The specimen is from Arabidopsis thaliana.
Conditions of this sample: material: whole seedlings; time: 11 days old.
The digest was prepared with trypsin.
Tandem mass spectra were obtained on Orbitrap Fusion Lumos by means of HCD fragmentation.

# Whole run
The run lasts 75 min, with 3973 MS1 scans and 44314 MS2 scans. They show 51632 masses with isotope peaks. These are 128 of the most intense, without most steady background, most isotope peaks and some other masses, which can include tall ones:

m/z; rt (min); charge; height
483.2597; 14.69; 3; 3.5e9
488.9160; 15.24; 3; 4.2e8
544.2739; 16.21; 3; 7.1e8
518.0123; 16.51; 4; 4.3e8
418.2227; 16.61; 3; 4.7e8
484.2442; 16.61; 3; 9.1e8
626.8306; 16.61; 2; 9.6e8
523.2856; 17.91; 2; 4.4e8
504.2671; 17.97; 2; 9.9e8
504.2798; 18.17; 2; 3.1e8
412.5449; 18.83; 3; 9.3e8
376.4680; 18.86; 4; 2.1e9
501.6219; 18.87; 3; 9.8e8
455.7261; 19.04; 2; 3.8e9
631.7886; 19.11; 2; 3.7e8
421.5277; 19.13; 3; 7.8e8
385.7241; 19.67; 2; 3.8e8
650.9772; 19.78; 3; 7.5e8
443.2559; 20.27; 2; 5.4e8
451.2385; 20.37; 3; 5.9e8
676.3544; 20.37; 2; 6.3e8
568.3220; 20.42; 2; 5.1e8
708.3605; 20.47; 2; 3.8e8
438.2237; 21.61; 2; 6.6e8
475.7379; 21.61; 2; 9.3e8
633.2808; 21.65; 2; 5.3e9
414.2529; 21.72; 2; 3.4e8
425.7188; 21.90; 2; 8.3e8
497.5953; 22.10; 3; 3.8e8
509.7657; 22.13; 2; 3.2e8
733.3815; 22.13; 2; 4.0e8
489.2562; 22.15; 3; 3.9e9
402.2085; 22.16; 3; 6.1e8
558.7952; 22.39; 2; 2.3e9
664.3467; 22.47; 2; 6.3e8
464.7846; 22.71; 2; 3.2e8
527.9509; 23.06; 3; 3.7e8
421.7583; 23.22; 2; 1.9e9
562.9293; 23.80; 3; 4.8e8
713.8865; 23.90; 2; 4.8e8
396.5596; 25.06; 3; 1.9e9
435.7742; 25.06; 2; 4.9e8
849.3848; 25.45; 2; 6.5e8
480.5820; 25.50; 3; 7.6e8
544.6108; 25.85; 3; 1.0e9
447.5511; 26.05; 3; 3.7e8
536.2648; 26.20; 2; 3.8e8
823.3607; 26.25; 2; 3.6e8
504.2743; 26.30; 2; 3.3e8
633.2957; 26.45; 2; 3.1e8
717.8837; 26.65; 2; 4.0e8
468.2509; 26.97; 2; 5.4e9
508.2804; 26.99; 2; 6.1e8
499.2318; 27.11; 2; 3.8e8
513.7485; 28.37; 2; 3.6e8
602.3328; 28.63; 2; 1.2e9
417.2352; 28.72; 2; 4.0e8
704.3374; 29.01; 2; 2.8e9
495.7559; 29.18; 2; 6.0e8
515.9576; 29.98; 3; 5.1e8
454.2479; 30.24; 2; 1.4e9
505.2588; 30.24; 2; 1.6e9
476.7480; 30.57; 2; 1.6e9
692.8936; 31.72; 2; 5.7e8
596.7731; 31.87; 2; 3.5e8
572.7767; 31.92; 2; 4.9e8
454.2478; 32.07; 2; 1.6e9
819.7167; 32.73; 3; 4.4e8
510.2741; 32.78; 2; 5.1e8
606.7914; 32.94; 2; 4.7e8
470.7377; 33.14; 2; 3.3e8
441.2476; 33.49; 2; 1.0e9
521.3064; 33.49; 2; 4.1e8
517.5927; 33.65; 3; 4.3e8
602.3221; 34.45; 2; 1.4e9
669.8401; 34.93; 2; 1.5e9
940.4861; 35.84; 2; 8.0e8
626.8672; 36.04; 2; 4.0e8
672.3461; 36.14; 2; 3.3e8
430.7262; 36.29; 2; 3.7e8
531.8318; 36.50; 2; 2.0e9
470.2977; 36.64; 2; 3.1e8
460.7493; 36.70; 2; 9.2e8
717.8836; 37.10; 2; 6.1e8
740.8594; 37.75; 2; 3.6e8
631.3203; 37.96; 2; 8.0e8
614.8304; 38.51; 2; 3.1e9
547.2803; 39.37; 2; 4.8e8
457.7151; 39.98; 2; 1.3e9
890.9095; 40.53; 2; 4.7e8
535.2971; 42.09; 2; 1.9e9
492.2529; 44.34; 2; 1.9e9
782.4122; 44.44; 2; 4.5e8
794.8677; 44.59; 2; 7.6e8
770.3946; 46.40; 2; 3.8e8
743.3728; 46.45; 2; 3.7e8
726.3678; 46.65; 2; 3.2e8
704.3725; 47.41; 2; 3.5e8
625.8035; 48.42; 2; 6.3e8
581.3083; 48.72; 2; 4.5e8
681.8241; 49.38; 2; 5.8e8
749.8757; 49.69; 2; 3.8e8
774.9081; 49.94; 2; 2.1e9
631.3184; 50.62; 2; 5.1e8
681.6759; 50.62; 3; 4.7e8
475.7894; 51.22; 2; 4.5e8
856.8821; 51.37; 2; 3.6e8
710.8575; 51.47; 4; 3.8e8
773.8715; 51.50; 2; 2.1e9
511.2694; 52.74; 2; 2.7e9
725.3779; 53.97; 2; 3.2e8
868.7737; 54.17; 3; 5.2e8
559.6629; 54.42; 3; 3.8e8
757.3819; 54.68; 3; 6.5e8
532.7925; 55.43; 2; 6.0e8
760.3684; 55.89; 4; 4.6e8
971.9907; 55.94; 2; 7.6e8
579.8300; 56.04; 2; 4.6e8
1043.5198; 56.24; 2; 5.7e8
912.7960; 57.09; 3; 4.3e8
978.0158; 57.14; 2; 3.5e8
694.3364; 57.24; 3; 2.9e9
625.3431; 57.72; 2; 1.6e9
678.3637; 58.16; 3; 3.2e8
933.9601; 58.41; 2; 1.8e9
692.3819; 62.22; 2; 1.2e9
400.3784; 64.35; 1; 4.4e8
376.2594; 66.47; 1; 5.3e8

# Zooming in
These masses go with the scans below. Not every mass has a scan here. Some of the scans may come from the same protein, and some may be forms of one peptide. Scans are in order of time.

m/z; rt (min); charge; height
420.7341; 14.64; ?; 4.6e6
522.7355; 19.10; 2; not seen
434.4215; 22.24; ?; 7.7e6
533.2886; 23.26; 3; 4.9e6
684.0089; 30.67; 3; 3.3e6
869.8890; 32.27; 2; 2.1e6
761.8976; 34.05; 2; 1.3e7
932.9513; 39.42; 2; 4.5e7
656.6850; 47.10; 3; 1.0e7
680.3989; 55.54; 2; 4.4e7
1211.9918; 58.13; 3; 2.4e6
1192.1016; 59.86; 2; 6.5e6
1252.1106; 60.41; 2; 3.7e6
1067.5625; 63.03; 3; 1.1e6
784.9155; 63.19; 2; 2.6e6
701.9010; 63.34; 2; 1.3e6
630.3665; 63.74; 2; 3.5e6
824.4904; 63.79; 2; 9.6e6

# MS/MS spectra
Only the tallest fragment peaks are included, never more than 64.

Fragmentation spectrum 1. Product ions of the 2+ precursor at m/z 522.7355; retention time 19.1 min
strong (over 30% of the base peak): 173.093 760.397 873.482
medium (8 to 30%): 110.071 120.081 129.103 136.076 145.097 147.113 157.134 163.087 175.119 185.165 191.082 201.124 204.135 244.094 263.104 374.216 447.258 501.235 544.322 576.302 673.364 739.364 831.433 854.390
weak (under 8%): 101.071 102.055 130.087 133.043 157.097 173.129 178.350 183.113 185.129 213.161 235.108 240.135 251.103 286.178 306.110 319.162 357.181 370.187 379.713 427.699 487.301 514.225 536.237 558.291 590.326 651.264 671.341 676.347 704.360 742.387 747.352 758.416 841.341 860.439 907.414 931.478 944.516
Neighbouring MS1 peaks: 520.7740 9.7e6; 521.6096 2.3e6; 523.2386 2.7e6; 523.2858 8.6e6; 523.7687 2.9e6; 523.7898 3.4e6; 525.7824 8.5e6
Identified fragments: 147.113 is y1 +K, 204.135 is y2 +G, 319.162 is y3 +D, 447.258 is y4 +K, 576.302 is y5 +E, 739.364 is y6 +Y, 370.187 is y6(2+), 854.390 is y7 +D, 427.699 is y7(2+), 191.082 is b1 +[+43.0058]-F, 306.110 is b2 +D, 841.341 is b6, 129.103 is y1-H2O, 130.087 is y1-NH3, 558.291 is y5-H2O, 163.087 is a1, 514.225 is precursor-NH3(2+), 536.237 is internal-DYEK, 102.055 is Imm-E, 120.081 is Imm-F, 136.076 is Imm-Y
Potential peptides:
* [+43.0058]-FDYEKDGK (confidence 0.85)
Source protein: Jacalin-related lectin 35 (JAL35, O04309) (or a close relative)

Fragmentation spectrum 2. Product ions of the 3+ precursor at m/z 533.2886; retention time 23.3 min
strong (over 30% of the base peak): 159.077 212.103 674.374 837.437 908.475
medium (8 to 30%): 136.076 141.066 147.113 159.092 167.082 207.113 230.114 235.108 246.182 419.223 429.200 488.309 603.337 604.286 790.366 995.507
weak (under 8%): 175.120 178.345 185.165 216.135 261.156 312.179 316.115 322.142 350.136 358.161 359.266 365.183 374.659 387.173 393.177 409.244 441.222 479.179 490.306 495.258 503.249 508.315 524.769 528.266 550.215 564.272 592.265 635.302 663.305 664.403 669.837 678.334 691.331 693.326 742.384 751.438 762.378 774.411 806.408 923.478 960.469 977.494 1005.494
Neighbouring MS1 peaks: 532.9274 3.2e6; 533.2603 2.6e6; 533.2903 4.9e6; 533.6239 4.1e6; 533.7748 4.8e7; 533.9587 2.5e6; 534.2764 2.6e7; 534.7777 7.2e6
Identified fragments: 147.113 is y1 +K, 246.182 is y2 +V, 409.244 is y3 +Y, 508.315 is y4 +V, 664.403 is y6 +GV, 751.438 is y7 +S, 923.478 is y9 +GD, 490.306 is b4, 136.076 is Imm-Y
Potential peptides:
* KVYVGQGDSGVVYVK (confidence 0.90)
Source protein: Jacalin-related lectin 35 (JAL35, O04309)
Likely also present: SKYDAAGIWYEHR (3+), giving 175.120 is y1, 216.135 is b2, 312.179 is y2, 441.222 is y3, 604.286 is y4, 693.326 is b7, 790.366 is y5, 806.408 is b8, 960.469 is y7

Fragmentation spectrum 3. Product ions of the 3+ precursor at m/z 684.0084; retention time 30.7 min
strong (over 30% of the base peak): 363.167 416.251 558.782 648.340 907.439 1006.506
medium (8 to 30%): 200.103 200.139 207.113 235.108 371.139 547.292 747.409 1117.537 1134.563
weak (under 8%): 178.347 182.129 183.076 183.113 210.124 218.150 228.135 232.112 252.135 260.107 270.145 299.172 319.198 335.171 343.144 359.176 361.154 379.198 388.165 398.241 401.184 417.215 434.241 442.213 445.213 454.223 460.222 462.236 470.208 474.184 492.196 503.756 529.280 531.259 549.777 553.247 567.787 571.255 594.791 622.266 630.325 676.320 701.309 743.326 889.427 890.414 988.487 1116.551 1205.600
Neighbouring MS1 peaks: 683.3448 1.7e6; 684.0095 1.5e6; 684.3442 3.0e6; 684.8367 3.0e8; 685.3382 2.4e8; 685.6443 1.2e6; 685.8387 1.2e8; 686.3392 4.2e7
Identified fragments: 889.427 is y9, 445.213 is y9(2+), 988.487 is y20-NH3(2+), 270.145 is b3-NH3
Potential peptides:
* GKTSQPFGLTSGEEAELGGGK (confidence 0.60)
Source protein: Jacalin-related lectin 35 (JAL35, O04309), if the peptide is right
Likely also present: YAQVC[+57.0215]VTMPTAK (2+), giving 218.150 is y2, 235.108 is b2, 319.198 is y3, 363.167 is b3, 416.251 is y4, 462.236 is b4, 547.292 is y5, 622.266 is b5, 648.340 is y6, 747.409 is y7, 907.439 is y8, 1006.506 is y9, 1134.563 is y10, 1205.600 is y11

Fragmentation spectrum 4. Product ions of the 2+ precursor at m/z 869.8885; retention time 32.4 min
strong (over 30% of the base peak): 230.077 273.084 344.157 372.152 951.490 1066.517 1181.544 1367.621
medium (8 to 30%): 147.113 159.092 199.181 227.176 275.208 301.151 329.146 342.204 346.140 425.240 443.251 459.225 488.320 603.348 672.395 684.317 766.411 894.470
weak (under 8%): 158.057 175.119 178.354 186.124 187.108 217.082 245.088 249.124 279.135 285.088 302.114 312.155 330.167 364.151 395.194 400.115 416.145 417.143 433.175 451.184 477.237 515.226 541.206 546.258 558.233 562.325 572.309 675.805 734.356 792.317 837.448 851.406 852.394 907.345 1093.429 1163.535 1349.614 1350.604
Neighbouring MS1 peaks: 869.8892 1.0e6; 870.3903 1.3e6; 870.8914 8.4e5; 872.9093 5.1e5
Identified fragments: 147.113 is y1 +K, 275.208 is y2 +K, 488.320 is y4 +NV, 603.348 is y5 +D, 766.411 is y6 +Y, 837.448 is y7 +A, 894.470 is y8 +G, 951.490 is y9 +G, 1066.517 is y10 +D, 1181.544 is y11 +D, 1367.621 is y12 +W, 684.317 is y12(2+), 158.057 is b2 +[+43.0058]-GG, 273.084 is b3 +D, 372.152 is b4 +V, 558.233 is b5 +W, 1163.535 is y11-H2O, 1349.614 is y12-H2O, 1350.604 is y12-NH3, 675.805 is y12-NH3(2+), 245.088 is a3, 344.157 is a4, 230.077 is internal-DN, 302.114 is internal-WD, 329.146 is internal-DNV, 417.143 is internal-WDD, 159.092 is Imm-W
Potential peptides:
* [+43.0058]-GGDVWDDGGAYDNVKK (confidence 0.90)
Source protein: Jacalin-related lectin 35 (JAL35, O04309)

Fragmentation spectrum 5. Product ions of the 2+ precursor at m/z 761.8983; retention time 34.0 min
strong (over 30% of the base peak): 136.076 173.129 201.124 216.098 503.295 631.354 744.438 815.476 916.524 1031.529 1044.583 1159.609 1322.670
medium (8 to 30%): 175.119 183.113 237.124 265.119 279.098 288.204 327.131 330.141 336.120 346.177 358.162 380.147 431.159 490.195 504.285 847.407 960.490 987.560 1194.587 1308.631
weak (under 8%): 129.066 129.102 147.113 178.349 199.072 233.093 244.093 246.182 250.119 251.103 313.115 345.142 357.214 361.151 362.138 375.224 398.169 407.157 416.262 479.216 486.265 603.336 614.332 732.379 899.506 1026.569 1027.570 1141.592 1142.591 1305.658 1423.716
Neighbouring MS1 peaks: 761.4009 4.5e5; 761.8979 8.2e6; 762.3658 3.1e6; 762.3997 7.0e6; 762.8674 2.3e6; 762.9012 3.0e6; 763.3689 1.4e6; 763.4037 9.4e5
Identified fragments: 175.119 is y1 +R, 288.204 is y2 +L, 416.262 is y3 +Q, 503.295 is y4 +S, 631.354 is y5 +Q, 744.438 is y6 +L, 815.476 is y7 +A, 916.524 is y8 +T, 987.560 is y9 +A, 1044.583 is y10 +G, 1159.609 is y11 +D, 1322.670 is y12 +Y, 1423.716 is y13 +T, 201.124 is b2 +VT, 479.216 is b4 +YD, 486.265 is y4-NH3, 614.332 is y5-NH3, 1026.569 is y10-H2O, 1141.592 is y11-H2O, 1142.591 is y11-NH3, 1305.658 is y12-NH3, 183.113 is b2-H2O, 346.177 is b3-H2O, 173.129 is a2, 129.066 is internal-GA, 216.098 is internal-QS, 237.124 is internal-TY-CO, 244.093 is internal-DGA, 251.103 is internal-YD-CO, 265.119 is internal-TY, 279.098 is internal-YD, 336.120 is internal-YDG, 345.142 is internal-DGAT, 357.214 is internal-ATAL, 362.138 is internal-TYD-H2O, 380.147 is internal-TYD, 407.157 is internal-YDGA, 136.076 is Imm-Y, 1027.570 is y10-H2O+i
Potential peptides:
* VTYDGATALQSQLR (confidence 0.99)
Source protein: Jacalin-related lectin 34 (JAL34, O04310)

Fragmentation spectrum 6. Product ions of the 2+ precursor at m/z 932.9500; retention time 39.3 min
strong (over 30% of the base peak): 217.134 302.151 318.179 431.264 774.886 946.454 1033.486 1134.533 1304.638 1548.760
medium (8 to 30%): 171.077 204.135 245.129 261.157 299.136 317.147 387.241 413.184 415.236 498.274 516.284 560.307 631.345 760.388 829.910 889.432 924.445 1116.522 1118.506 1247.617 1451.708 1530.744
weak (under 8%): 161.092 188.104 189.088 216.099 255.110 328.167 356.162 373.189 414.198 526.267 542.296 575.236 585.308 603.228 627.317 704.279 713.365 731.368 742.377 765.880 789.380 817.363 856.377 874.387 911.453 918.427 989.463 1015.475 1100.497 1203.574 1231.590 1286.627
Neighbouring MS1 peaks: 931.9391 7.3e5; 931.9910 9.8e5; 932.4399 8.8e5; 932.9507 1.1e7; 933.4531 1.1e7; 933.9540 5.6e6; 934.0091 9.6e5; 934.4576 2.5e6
Identified fragments: 204.135 is y2 +GK, 261.157 is y3 +G, 318.179 is y4 +G, 431.264 is y5 +L, 560.307 is y6 +E, 631.345 is y7 +A, 760.388 is y8 +E, 889.432 is y9 +E, 946.454 is y10 +G, 1033.486 is y11 +S, 1134.533 is y12 +T, 1247.617 is y13 +L, 1304.638 is y14 +G, 1451.708 is y15 +F, 1548.760 is y16 +P, 774.886 is y16(2+), 189.088 is b2 +TS, 317.147 is b3 +Q, 414.198 is b4 +P, 542.296 is y6-H2O, 742.377 is y8-H2O, 1015.475 is y11-H2O, 1116.522 is y12-H2O, 1286.627 is y14-H2O, 1530.744 is y16-H2O, 765.880 is y16-H2O(2+), 829.910 is y17-H2O(2+), 171.077 is b2-H2O, 299.136 is b3-H2O, 713.365 is b7-H2O, 161.092 is a2, 924.445 is precursor-NH3(2+), 188.104 is internal-SQ-CO, 216.099 is internal-SQ, 217.134 is internal-PF-CO, 245.129 is internal-PF, 302.151 is internal-PFG, 373.189 is internal-QPF, 415.236 is internal-PFGL, 516.284 is internal-PFGLT
Potential peptides:
* TSQPFGLTSGEEAELGGGK (confidence 0.99)
Source protein: Jacalin-related lectin 35 (JAL35, O04309)

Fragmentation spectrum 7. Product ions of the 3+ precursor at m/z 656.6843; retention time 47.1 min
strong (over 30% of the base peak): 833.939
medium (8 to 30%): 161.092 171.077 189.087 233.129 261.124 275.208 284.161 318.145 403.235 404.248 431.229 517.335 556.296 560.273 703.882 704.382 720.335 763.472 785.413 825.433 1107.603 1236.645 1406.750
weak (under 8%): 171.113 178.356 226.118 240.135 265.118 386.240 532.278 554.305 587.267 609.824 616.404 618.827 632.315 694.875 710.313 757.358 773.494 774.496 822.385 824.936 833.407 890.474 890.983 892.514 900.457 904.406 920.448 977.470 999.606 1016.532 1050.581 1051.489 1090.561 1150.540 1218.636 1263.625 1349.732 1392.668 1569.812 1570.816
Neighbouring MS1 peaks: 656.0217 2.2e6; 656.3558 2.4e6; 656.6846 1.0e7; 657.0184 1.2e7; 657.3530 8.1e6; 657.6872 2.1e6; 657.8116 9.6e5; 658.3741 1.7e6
Identified fragments: 275.208 is y2 +KK, 404.248 is y3 +E, 517.335 is y4 +L, 616.404 is y5 +V, 763.472 is y6 +F, 892.514 is y7 +E, 1050.581 is y9 +GT, 1107.603 is y10 +G, 554.305 is y10(2+), 1236.645 is y11 +E, 618.827 is y11(2+), 1349.732 is y12 +L, 1406.750 is y13 +G, 703.882 is y13(2+), 1569.812 is y14 +Y, 785.413 is y14(2+), 833.939 is y15(2+) +P, 556.296 is y15(3+), 890.474 is y16(2+) +I, 189.087 is b2 +TS, 386.240 is y3-H2O, 1218.636 is y11-H2O, 609.824 is y11-H2O(2+), 694.875 is y13-H2O(2+), 824.936 is y15-H2O(2+), 825.433 is y15-NH3(2+), 171.077 is b2-H2O, 284.161 is b3-H2O, 900.457 is b9-H2O, 161.092 is a2, 171.113 is internal-GL, 233.129 is internal-PY-CO, 261.124 is internal-PY, 318.145 is internal-PYG, 431.229 is internal-IPYG, 560.273 is internal-PYGLE, 704.382 is y13(2+)+i, 890.983 is y16(2+)+i, 1570.816 is y14+i
Potential peptides:
* TSIPYGLEGGTEFVLEKK (confidence 0.99)
Source protein: Jacalin-related lectin 35 (JAL35, O04309)

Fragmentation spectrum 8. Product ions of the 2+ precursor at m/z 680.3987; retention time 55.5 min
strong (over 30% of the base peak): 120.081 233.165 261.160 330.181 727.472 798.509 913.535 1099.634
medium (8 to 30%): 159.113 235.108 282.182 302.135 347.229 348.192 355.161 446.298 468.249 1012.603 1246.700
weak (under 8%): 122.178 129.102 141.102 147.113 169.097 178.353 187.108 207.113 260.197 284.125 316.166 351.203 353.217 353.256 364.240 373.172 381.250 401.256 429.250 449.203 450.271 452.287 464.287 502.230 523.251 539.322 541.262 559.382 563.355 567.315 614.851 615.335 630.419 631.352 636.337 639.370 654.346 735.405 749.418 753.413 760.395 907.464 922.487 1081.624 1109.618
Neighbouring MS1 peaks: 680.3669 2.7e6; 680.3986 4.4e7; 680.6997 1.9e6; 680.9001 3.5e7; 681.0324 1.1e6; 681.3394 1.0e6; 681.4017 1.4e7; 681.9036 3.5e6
Identified fragments: 147.113 is y1 +K, 260.197 is y2 +L, 347.229 is y3 +S, 446.298 is y4 +V, 559.382 is y5 +I, 630.419 is y6 +A, 727.472 is y7 +P, 364.240 is y7(2+), 798.509 is y8 +A, 913.535 is y9 +D, 1012.603 is y10 +V, 1099.634 is y11 +S, 1246.700 is y12 +F, 261.160 is b2 +IF, 348.192 is b3 +S, 129.102 is y1-H2O, 1081.624 is y11-H2O, 614.851 is y12-H2O(2+), 330.181 is b3-H2O, 429.250 is b4-H2O, 233.165 is a2, 141.102 is internal-AP-CO, 159.113 is internal-SV-CO, 169.097 is internal-AP, 187.108 is internal-SV, 207.113 is internal-FS-CO, 235.108 is internal-FS, 282.182 is internal-PAI, 284.125 is internal-DAP, 302.135 is internal-SVD, 353.217 is internal-APAI, 355.161 is internal-DAPA, 373.172 is internal-SVDA, 381.250 is internal-PAIV, 449.203 is internal-FSVD, 120.081 is Imm-F
Potential peptides:
* IFSVDAPAIVSLK (confidence 0.99)
Source protein: Jacalin-related lectin 35 (JAL35, O04309)

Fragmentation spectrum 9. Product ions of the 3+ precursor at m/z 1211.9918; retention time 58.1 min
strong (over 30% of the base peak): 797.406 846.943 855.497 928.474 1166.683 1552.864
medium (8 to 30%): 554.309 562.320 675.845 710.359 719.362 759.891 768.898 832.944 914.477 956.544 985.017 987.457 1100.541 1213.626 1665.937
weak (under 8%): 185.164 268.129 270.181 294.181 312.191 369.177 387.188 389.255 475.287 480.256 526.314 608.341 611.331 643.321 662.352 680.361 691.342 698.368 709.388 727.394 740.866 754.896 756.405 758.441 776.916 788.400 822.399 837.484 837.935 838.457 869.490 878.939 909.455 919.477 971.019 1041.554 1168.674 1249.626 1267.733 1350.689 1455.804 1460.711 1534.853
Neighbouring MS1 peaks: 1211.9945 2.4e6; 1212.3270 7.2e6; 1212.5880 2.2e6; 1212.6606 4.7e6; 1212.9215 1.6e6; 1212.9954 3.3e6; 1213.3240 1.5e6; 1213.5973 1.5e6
Identified fragments: 475.287 is y5, 562.320 is y6 +S, 758.441 is y8 +PV, 855.497 is y9 +P, 956.544 is y10 +T, 1166.683 is y12 +PL, 1267.733 is y13 +T, 1455.804 is y15 +ST, 1552.864 is y16 +P, 1665.937 is y17 +I, 270.181 is b3 +IVG, 554.309 is b5 +FH, 611.331 is b6 +G, 698.368 is b7 +S, 987.457 is b10 +SSD, 1100.541 is b11 +L, 1213.626 is b12 +I, 1350.689 is b13 +H, 675.845 is b13(2+), 719.362 is b14(2+) +S, 768.898 is b15(2+) +V, 797.406 is b16(2+) +G, 846.943 is b17(2+) +V, 928.474 is b18(2+) +Y, 985.017 is b19(2+) +I, 1041.554 is b20(2+) +I, 837.484 is y9-H2O, 526.314 is y11-H2O(2+), 1534.853 is y16-H2O, 680.361 is b7-H2O, 710.359 is b14-H2O(2+), 759.891 is b15-H2O(2+), 788.400 is b16-H2O(2+), 837.935 is b17-H2O(2+), 919.477 is b18-H2O(2+), 185.164 is a2, 294.181 is internal-PPV, 312.191 is internal-TPL, 387.188 is internal-PSTT
Potential peptides:
* IVGFHGSSSDLIHSVGVYIIPSTTPLTPPVSGGLTK (confidence 0.99)
Source protein: Jacalin-related lectin 35 (JAL35, O04309)

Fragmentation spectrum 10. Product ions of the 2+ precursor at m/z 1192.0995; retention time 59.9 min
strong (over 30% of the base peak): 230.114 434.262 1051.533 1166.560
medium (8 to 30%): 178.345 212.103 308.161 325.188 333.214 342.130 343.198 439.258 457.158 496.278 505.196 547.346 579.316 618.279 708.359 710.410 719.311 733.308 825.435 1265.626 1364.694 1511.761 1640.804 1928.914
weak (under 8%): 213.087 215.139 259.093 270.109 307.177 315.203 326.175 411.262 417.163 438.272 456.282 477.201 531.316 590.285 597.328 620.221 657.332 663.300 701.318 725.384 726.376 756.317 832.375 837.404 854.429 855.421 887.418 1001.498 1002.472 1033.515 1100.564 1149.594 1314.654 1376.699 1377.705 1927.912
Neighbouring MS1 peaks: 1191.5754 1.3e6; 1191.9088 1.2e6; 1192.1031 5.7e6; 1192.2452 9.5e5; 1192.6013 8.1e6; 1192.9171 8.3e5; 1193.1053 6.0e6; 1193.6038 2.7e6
Identified fragments: 333.214 is y3 +SVK, 434.262 is y4 +T, 547.346 is y5 +I, 710.410 is y6 +Y, 825.435 is y7 +D, 1051.533 is y9 +PE, 1166.560 is y10 +D, 1265.626 is y11 +V, 1364.694 is y12 +V, 1511.761 is y13 +F, 1640.804 is y14 +E, 1927.912 is y17 +GTE, 230.114 is b2 +QT, 343.198 is b3 +L, 456.282 is b4 +L, 1033.515 is y9-H2O, 212.103 is b2-H2O, 213.087 is b2-NH3, 325.188 is b3-H2O, 326.175 is b3-NH3, 438.272 is b4-H2O, 439.258 is b4-NH3, 496.278 is b5-NH3, 597.328 is b6-NH3, 725.384 is b7-H2O, 854.429 is b8-H2O, 1001.498 is b9-H2O, 1002.472 is b9-NH3, 1100.564 is b10-H2O, 1314.654 is b12-H2O, 315.203 is a3, 215.139 is internal-TL, 259.093 is internal-EE, 342.130 is internal-DPE, 417.163 is internal-GTEE, 457.158 is internal-DPED, 505.196 is internal-PEDY, 618.279 is internal-PEDYI, 1928.914 is y17+i
Potential peptides:
* QTLLGTEEFVVDPEDYITSVK (confidence 0.99)
Source protein: Jacalin-related lectin 35 (JAL35, O04309)

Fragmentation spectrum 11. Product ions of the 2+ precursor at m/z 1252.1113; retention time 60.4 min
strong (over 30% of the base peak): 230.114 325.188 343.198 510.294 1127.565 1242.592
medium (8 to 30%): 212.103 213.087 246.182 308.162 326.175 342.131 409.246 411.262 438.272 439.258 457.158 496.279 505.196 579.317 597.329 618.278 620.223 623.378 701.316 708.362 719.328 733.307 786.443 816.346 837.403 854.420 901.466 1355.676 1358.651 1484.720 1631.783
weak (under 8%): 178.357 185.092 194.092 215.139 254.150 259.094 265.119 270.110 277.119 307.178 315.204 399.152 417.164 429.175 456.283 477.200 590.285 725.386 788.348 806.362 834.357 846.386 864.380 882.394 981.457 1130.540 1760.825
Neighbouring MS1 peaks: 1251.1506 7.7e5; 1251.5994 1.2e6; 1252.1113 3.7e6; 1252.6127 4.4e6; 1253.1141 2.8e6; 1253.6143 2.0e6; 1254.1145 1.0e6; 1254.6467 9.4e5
Identified fragments: 246.182 is y2 +VK, 409.246 is y3 +Y, 510.294 is y4 +T, 623.378 is y5 +I, 786.443 is y6 +Y, 901.466 is y7 +D, 1127.565 is y9 +PE, 1242.592 is y10 +D, 1355.676 is y11 +I, 1484.720 is y12 +E, 1631.783 is y13 +F, 1760.825 is y14 +E, 230.114 is b2 +QT, 343.198 is b3 +L, 456.283 is b4 +L, 212.103 is b2-H2O, 213.087 is b2-NH3, 325.188 is b3-H2O, 326.175 is b3-NH3, 438.272 is b4-H2O, 439.258 is b4-NH3, 496.279 is b5-NH3, 597.329 is b6-NH3, 725.386 is b7-H2O, 854.420 is b8-H2O, 1130.540 is b10-H2O, 1358.651 is b12-H2O, 315.204 is a3, 215.139 is internal-TL, 259.094 is internal-EE, 265.119 is internal-TY, 277.119 is internal-EF, 342.131 is internal-DPE, 417.164 is internal-GTEE, 457.158 is internal-DPED, 505.196 is internal-PEDY, 618.278 is internal-PEDYI, 719.328 is internal-PEDYIT
Potential peptides:
* QTLLGTEEFEIDPEDYITYVK (confidence 0.99)
Source protein: Jacalin-related lectin 35 (JAL35, O04309)

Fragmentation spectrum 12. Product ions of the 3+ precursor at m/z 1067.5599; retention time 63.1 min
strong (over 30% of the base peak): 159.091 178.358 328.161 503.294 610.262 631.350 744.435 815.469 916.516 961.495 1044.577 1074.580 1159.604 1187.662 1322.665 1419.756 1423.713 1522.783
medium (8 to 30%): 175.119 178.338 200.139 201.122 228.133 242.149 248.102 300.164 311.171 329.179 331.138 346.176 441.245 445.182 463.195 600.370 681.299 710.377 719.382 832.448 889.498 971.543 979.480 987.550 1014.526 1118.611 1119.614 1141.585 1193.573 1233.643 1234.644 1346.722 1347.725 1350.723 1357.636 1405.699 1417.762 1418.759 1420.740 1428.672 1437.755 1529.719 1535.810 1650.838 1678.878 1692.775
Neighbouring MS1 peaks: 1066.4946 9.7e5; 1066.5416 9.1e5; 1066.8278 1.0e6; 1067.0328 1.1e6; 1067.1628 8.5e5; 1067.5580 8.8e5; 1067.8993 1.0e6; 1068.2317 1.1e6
Relative to scan 5, this peptide measures about 1677.88 Da heavier. Shared peaks include scan 5's y6, y7, y8, y9, y10, y11, y12 and y13.
Identified fragments: 175.119 is y1 +R, 503.294 is y4 +SQL, 631.350 is y5 +Q, 744.435 is y6 +L, 815.469 is y7 +A, 916.516 is y8 +T, 987.550 is y9 +A, 1044.577 is y10 +G, 1159.604 is y11 +D, 1322.665 is y12 +Y, 1423.713 is y13 +T, 1522.783 is y14 +V, 1650.838 is y15 +Q, 832.448 is b7, 961.495 is b8 +E, 1074.580 is b9 +I, 1187.662 is b10 +I, 1350.723 is b11 +Y, 1437.755 is b12 +S, 719.382 is b12(2+), 1141.585 is y11-H2O, 1405.699 is y13-H2O, 1419.756 is b12-H2O, 1420.740 is b12-NH3, 710.377 is b12-H2O(2+), 200.139 is internal-VQ-CO, 201.122 is internal-SI, 228.133 is internal-VQ, 242.149 is internal-QL, 311.171 is internal-SIQ-H2O, 329.179 is internal-SIQ
Potential peptides:
* KVQLTFDEIIYSIQVTYDGATALQSQLR (confidence 0.90)
Source protein: Jacalin-related lectin 34 (JAL34, O04310)

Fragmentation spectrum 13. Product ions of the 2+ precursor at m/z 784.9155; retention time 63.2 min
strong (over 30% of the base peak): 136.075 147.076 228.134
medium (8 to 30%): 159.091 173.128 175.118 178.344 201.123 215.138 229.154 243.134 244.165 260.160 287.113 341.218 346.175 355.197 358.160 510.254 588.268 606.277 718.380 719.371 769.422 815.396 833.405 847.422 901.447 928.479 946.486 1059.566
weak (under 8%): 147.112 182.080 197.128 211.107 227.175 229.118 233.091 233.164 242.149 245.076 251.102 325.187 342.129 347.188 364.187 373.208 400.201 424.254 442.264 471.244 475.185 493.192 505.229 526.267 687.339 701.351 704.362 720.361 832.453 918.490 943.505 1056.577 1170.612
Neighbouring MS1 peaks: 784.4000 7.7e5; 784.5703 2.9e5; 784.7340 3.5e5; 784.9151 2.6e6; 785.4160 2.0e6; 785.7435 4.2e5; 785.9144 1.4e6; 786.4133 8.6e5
Identified fragments: 147.076 is y1 +Q, 260.160 is y2 +I, 347.188 is y3 +S, 510.254 is y4 +Y, 228.134 is b2 +VQ, 341.218 is b3 +L, 442.264 is b4 +T, 704.362 is b6 +FD, 833.405 is b7 +E, 946.486 is b8 +I, 1059.566 is b9 +I, 242.149 is y2-H2O, 243.134 is y2-NH3, 211.107 is b2-NH3, 424.254 is b4-H2O, 687.339 is b6-NH3, 815.396 is b7-H2O, 928.479 is b8-H2O, 918.490 is a8, 173.128 is internal-SI-CO, 197.128 is internal-LT-H2O, 201.123 is internal-SI, 215.138 is internal-LT, 227.175 is internal-II, 233.091 is internal-YS-H2O, 245.076 is internal-DE, 251.102 is internal-YS, 346.175 is internal-IYS-H2O, 358.160 is internal-DEI, 364.187 is internal-IYS, 471.244 is internal-DEII, 493.192 is internal-TFDE, 505.229 is internal-FDEI, 136.075 is Imm-Y
Potential peptides:
* VQLTFDEIIYSIQ (confidence 0.99)
Source protein: Jacalin-related lectin 34 (JAL34, O04310)

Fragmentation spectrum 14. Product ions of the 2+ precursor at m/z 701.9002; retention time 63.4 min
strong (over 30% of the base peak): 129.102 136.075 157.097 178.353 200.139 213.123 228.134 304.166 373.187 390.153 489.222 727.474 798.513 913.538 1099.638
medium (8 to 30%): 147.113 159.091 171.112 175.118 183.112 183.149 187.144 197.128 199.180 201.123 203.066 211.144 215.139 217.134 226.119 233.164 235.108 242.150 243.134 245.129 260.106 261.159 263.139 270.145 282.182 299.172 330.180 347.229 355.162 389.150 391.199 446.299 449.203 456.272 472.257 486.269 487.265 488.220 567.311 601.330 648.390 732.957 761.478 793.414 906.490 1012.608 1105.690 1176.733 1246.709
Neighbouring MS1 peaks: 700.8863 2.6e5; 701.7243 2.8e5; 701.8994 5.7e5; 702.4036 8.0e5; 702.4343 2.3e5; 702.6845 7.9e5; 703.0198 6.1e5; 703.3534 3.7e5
Against scan 8, this peptide measures about 43.00 Da heavier. The peaks in common include scan 8's y3, y4, y7, y8, y9, y10, y11 and y12. Shifted by that mass: scan 8's b2 to 304.166, b3 to 391.199.
Identified fragments: 147.113 is y1 +K, 347.229 is y3 +SL, 446.299 is y4 +V, 727.474 is y7 +PAI, 798.513 is y8 +A, 913.538 is y9 +D, 1012.608 is y10 +V, 1099.638 is y11 +S, 1246.709 is y12 +F, 157.097 is b1 +[+43.0058]-I, 304.166 is b2 +F, 391.199 is b3 +S, 373.187 is b3-H2O, 472.257 is b4-H2O, 129.102 is a1, 183.112 is internal-SL-H2O, 201.123 is internal-SL, 235.108 is internal-FS, 282.182 is internal-PAI, 355.162 is internal-DAPA, 449.203 is internal-FSVD
Potential peptides:
* [+43.0058]-IFSVDAPAIVSLK (confidence 0.90)
Source protein: Jacalin-related lectin 35 (JAL35, O04309)

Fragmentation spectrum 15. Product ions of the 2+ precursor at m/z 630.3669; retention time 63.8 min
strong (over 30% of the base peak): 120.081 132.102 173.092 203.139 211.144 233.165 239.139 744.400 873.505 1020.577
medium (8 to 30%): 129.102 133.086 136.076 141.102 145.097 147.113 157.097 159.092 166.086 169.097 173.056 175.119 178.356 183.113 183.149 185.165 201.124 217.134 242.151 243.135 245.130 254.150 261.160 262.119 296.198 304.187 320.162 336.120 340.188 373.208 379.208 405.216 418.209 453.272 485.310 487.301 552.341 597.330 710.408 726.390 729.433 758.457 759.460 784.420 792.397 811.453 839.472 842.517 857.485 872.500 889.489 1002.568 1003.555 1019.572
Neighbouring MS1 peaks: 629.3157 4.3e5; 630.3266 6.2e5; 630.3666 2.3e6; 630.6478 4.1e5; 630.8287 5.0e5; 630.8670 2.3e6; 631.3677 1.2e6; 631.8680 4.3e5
Identified fragments: 132.102 is y1 +L, 203.139 is y2 +A, 304.187 is y3 +T, 758.457 is y7, 261.160 is b2 +LF, 405.216 is b4 +GS, 744.400 is b7 +PIE, 857.485 is b8 +I, 597.330 is b6-H2O, 726.390 is b7-H2O, 839.472 is b8-H2O, 233.165 is a2, 340.188 is internal-PIE, 453.272 is internal-PIEI, 552.341 is internal-PIEIV, 120.081 is Imm-F
Potential peptides:
* LFGSPIEIVTAL (confidence 0.99)
Source protein: Jacalin-related lectin 35 (JAL35, O04309)

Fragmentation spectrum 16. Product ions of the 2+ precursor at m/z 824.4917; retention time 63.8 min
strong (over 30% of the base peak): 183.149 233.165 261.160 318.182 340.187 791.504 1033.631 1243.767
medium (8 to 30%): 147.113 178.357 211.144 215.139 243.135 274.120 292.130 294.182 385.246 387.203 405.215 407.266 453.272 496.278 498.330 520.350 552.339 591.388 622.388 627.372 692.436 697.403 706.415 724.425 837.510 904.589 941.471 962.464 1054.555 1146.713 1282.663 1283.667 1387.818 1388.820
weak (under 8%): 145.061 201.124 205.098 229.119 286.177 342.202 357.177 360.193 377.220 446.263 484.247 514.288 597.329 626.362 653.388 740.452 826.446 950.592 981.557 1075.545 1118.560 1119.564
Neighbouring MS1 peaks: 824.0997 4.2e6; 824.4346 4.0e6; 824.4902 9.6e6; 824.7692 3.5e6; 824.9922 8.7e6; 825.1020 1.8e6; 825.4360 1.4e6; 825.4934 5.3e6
Relative to scan 15, this peptide measures about 388.25 Da heavier. The peaks in common include that scan's b2 and b4. Shifted by that mass: scan 15's y1 to 520.350 (y4 here), y2 to 591.388 (y5 here), y3 to 692.436 (y6 here), y7 to 1146.713 (y10 here).
Identified fragments: 147.113 is y1 +K, 294.182 is y2 +F, 407.266 is y3 +I, 520.350 is y4 +L, 591.388 is y5 +A, 692.436 is y6 +T, 791.504 is y7 +V, 904.589 is y8 +I, 1033.631 is y9 +E, 1146.713 is y10 +I, 1243.767 is y11 +P, 622.388 is y11(2+), 1387.818 is y13 +GS, 261.160 is b2 +LF, 318.182 is b3 +G, 405.215 is b4 +S, 387.203 is b4-H2O, 233.165 is a2, 377.220 is a4, 145.061 is internal-GS, 183.149 is internal-PI-CO, 201.124 is internal-VT, 205.098 is internal-FG, 211.144 is internal-PI, 215.139 is internal-IE-CO, 243.135 is internal-IE, 274.120 is internal-FGS-H2O, 286.177 is internal-TAL, 292.130 is internal-FGS, 340.187 is internal-PIE, 342.202 is internal-EIV, 385.246 is internal-IVTA, 453.272 is internal-PIEI, 552.339 is internal-PIEIV, 653.388 is internal-PIEIVT, 1388.820 is y13+i
Potential peptides:
* LFGSPIEIVTALIFK (confidence 0.99)
Source protein: Jacalin-related lectin 35 (JAL35, O04309)
Likely also present: RLENLAEDLLDLLC[+57.0215]ENLGLEK (3+), giving 446.263 is y4, 626.362 is b5, 697.403 is b6, 826.446 is b7, 941.471 is b8, 962.464 is y8, 1054.555 is b9, 1075.545 is y9, 1282.663 is b11

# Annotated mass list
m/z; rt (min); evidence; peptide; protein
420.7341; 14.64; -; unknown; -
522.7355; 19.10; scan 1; [+43.0058]-FDYEKDGK; JAL35 (or a close relative)
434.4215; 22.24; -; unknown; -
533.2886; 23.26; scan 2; KVYVGQGDSGVVYVK; JAL35
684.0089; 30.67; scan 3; GKTSQPFGLTSGEEAELGGGK (uncertain); JAL35, if the peptide is right
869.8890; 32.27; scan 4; [+43.0058]-GGDVWDDGGAYDNVKK; JAL35
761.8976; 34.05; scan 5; VTYDGATALQSQLR; JAL34
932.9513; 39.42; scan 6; TSQPFGLTSGEEAELGGGK; JAL35
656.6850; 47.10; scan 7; TSIPYGLEGGTEFVLEKK; JAL35
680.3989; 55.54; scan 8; IFSVDAPAIVSLK; JAL35
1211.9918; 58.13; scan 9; IVGFHGSSSDLIHSVGVYIIPSTTPLTPPVSGGLTK; JAL35
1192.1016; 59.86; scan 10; QTLLGTEEFVVDPEDYITSVK; JAL35
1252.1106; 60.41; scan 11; QTLLGTEEFEIDPEDYITYVK; JAL35
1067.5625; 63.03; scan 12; KVQLTFDEIIYSIQVTYDGATALQSQLR; JAL34
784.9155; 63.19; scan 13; VQLTFDEIIYSIQ; JAL34
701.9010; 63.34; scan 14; [+43.0058]-IFSVDAPAIVSLK; JAL35
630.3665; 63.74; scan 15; LFGSPIEIVTAL; JAL35
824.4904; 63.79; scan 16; LFGSPIEIVTALIFK; JAL35

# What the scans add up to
- Scans 1, 2, 4, 6, 7, 8, 9, 10, 11, 14, 15 and 16: 11 peptides of Jacalin-related lectin 35 (JAL35, O04309). These scans cover residues 27-49, 58-78, 84-98, 104-158, 166-181, 212-232, 388-400 and 407-424 of its 451 residues. 1 of the peptides could also come from a close relative. Scan 3 may belong here too.
- Scans 5, 12 and 13: 3 peptides of Jacalin-related lectin 34 (JAL34, O04310). These scans cover residues 13-40 of its 705 residues.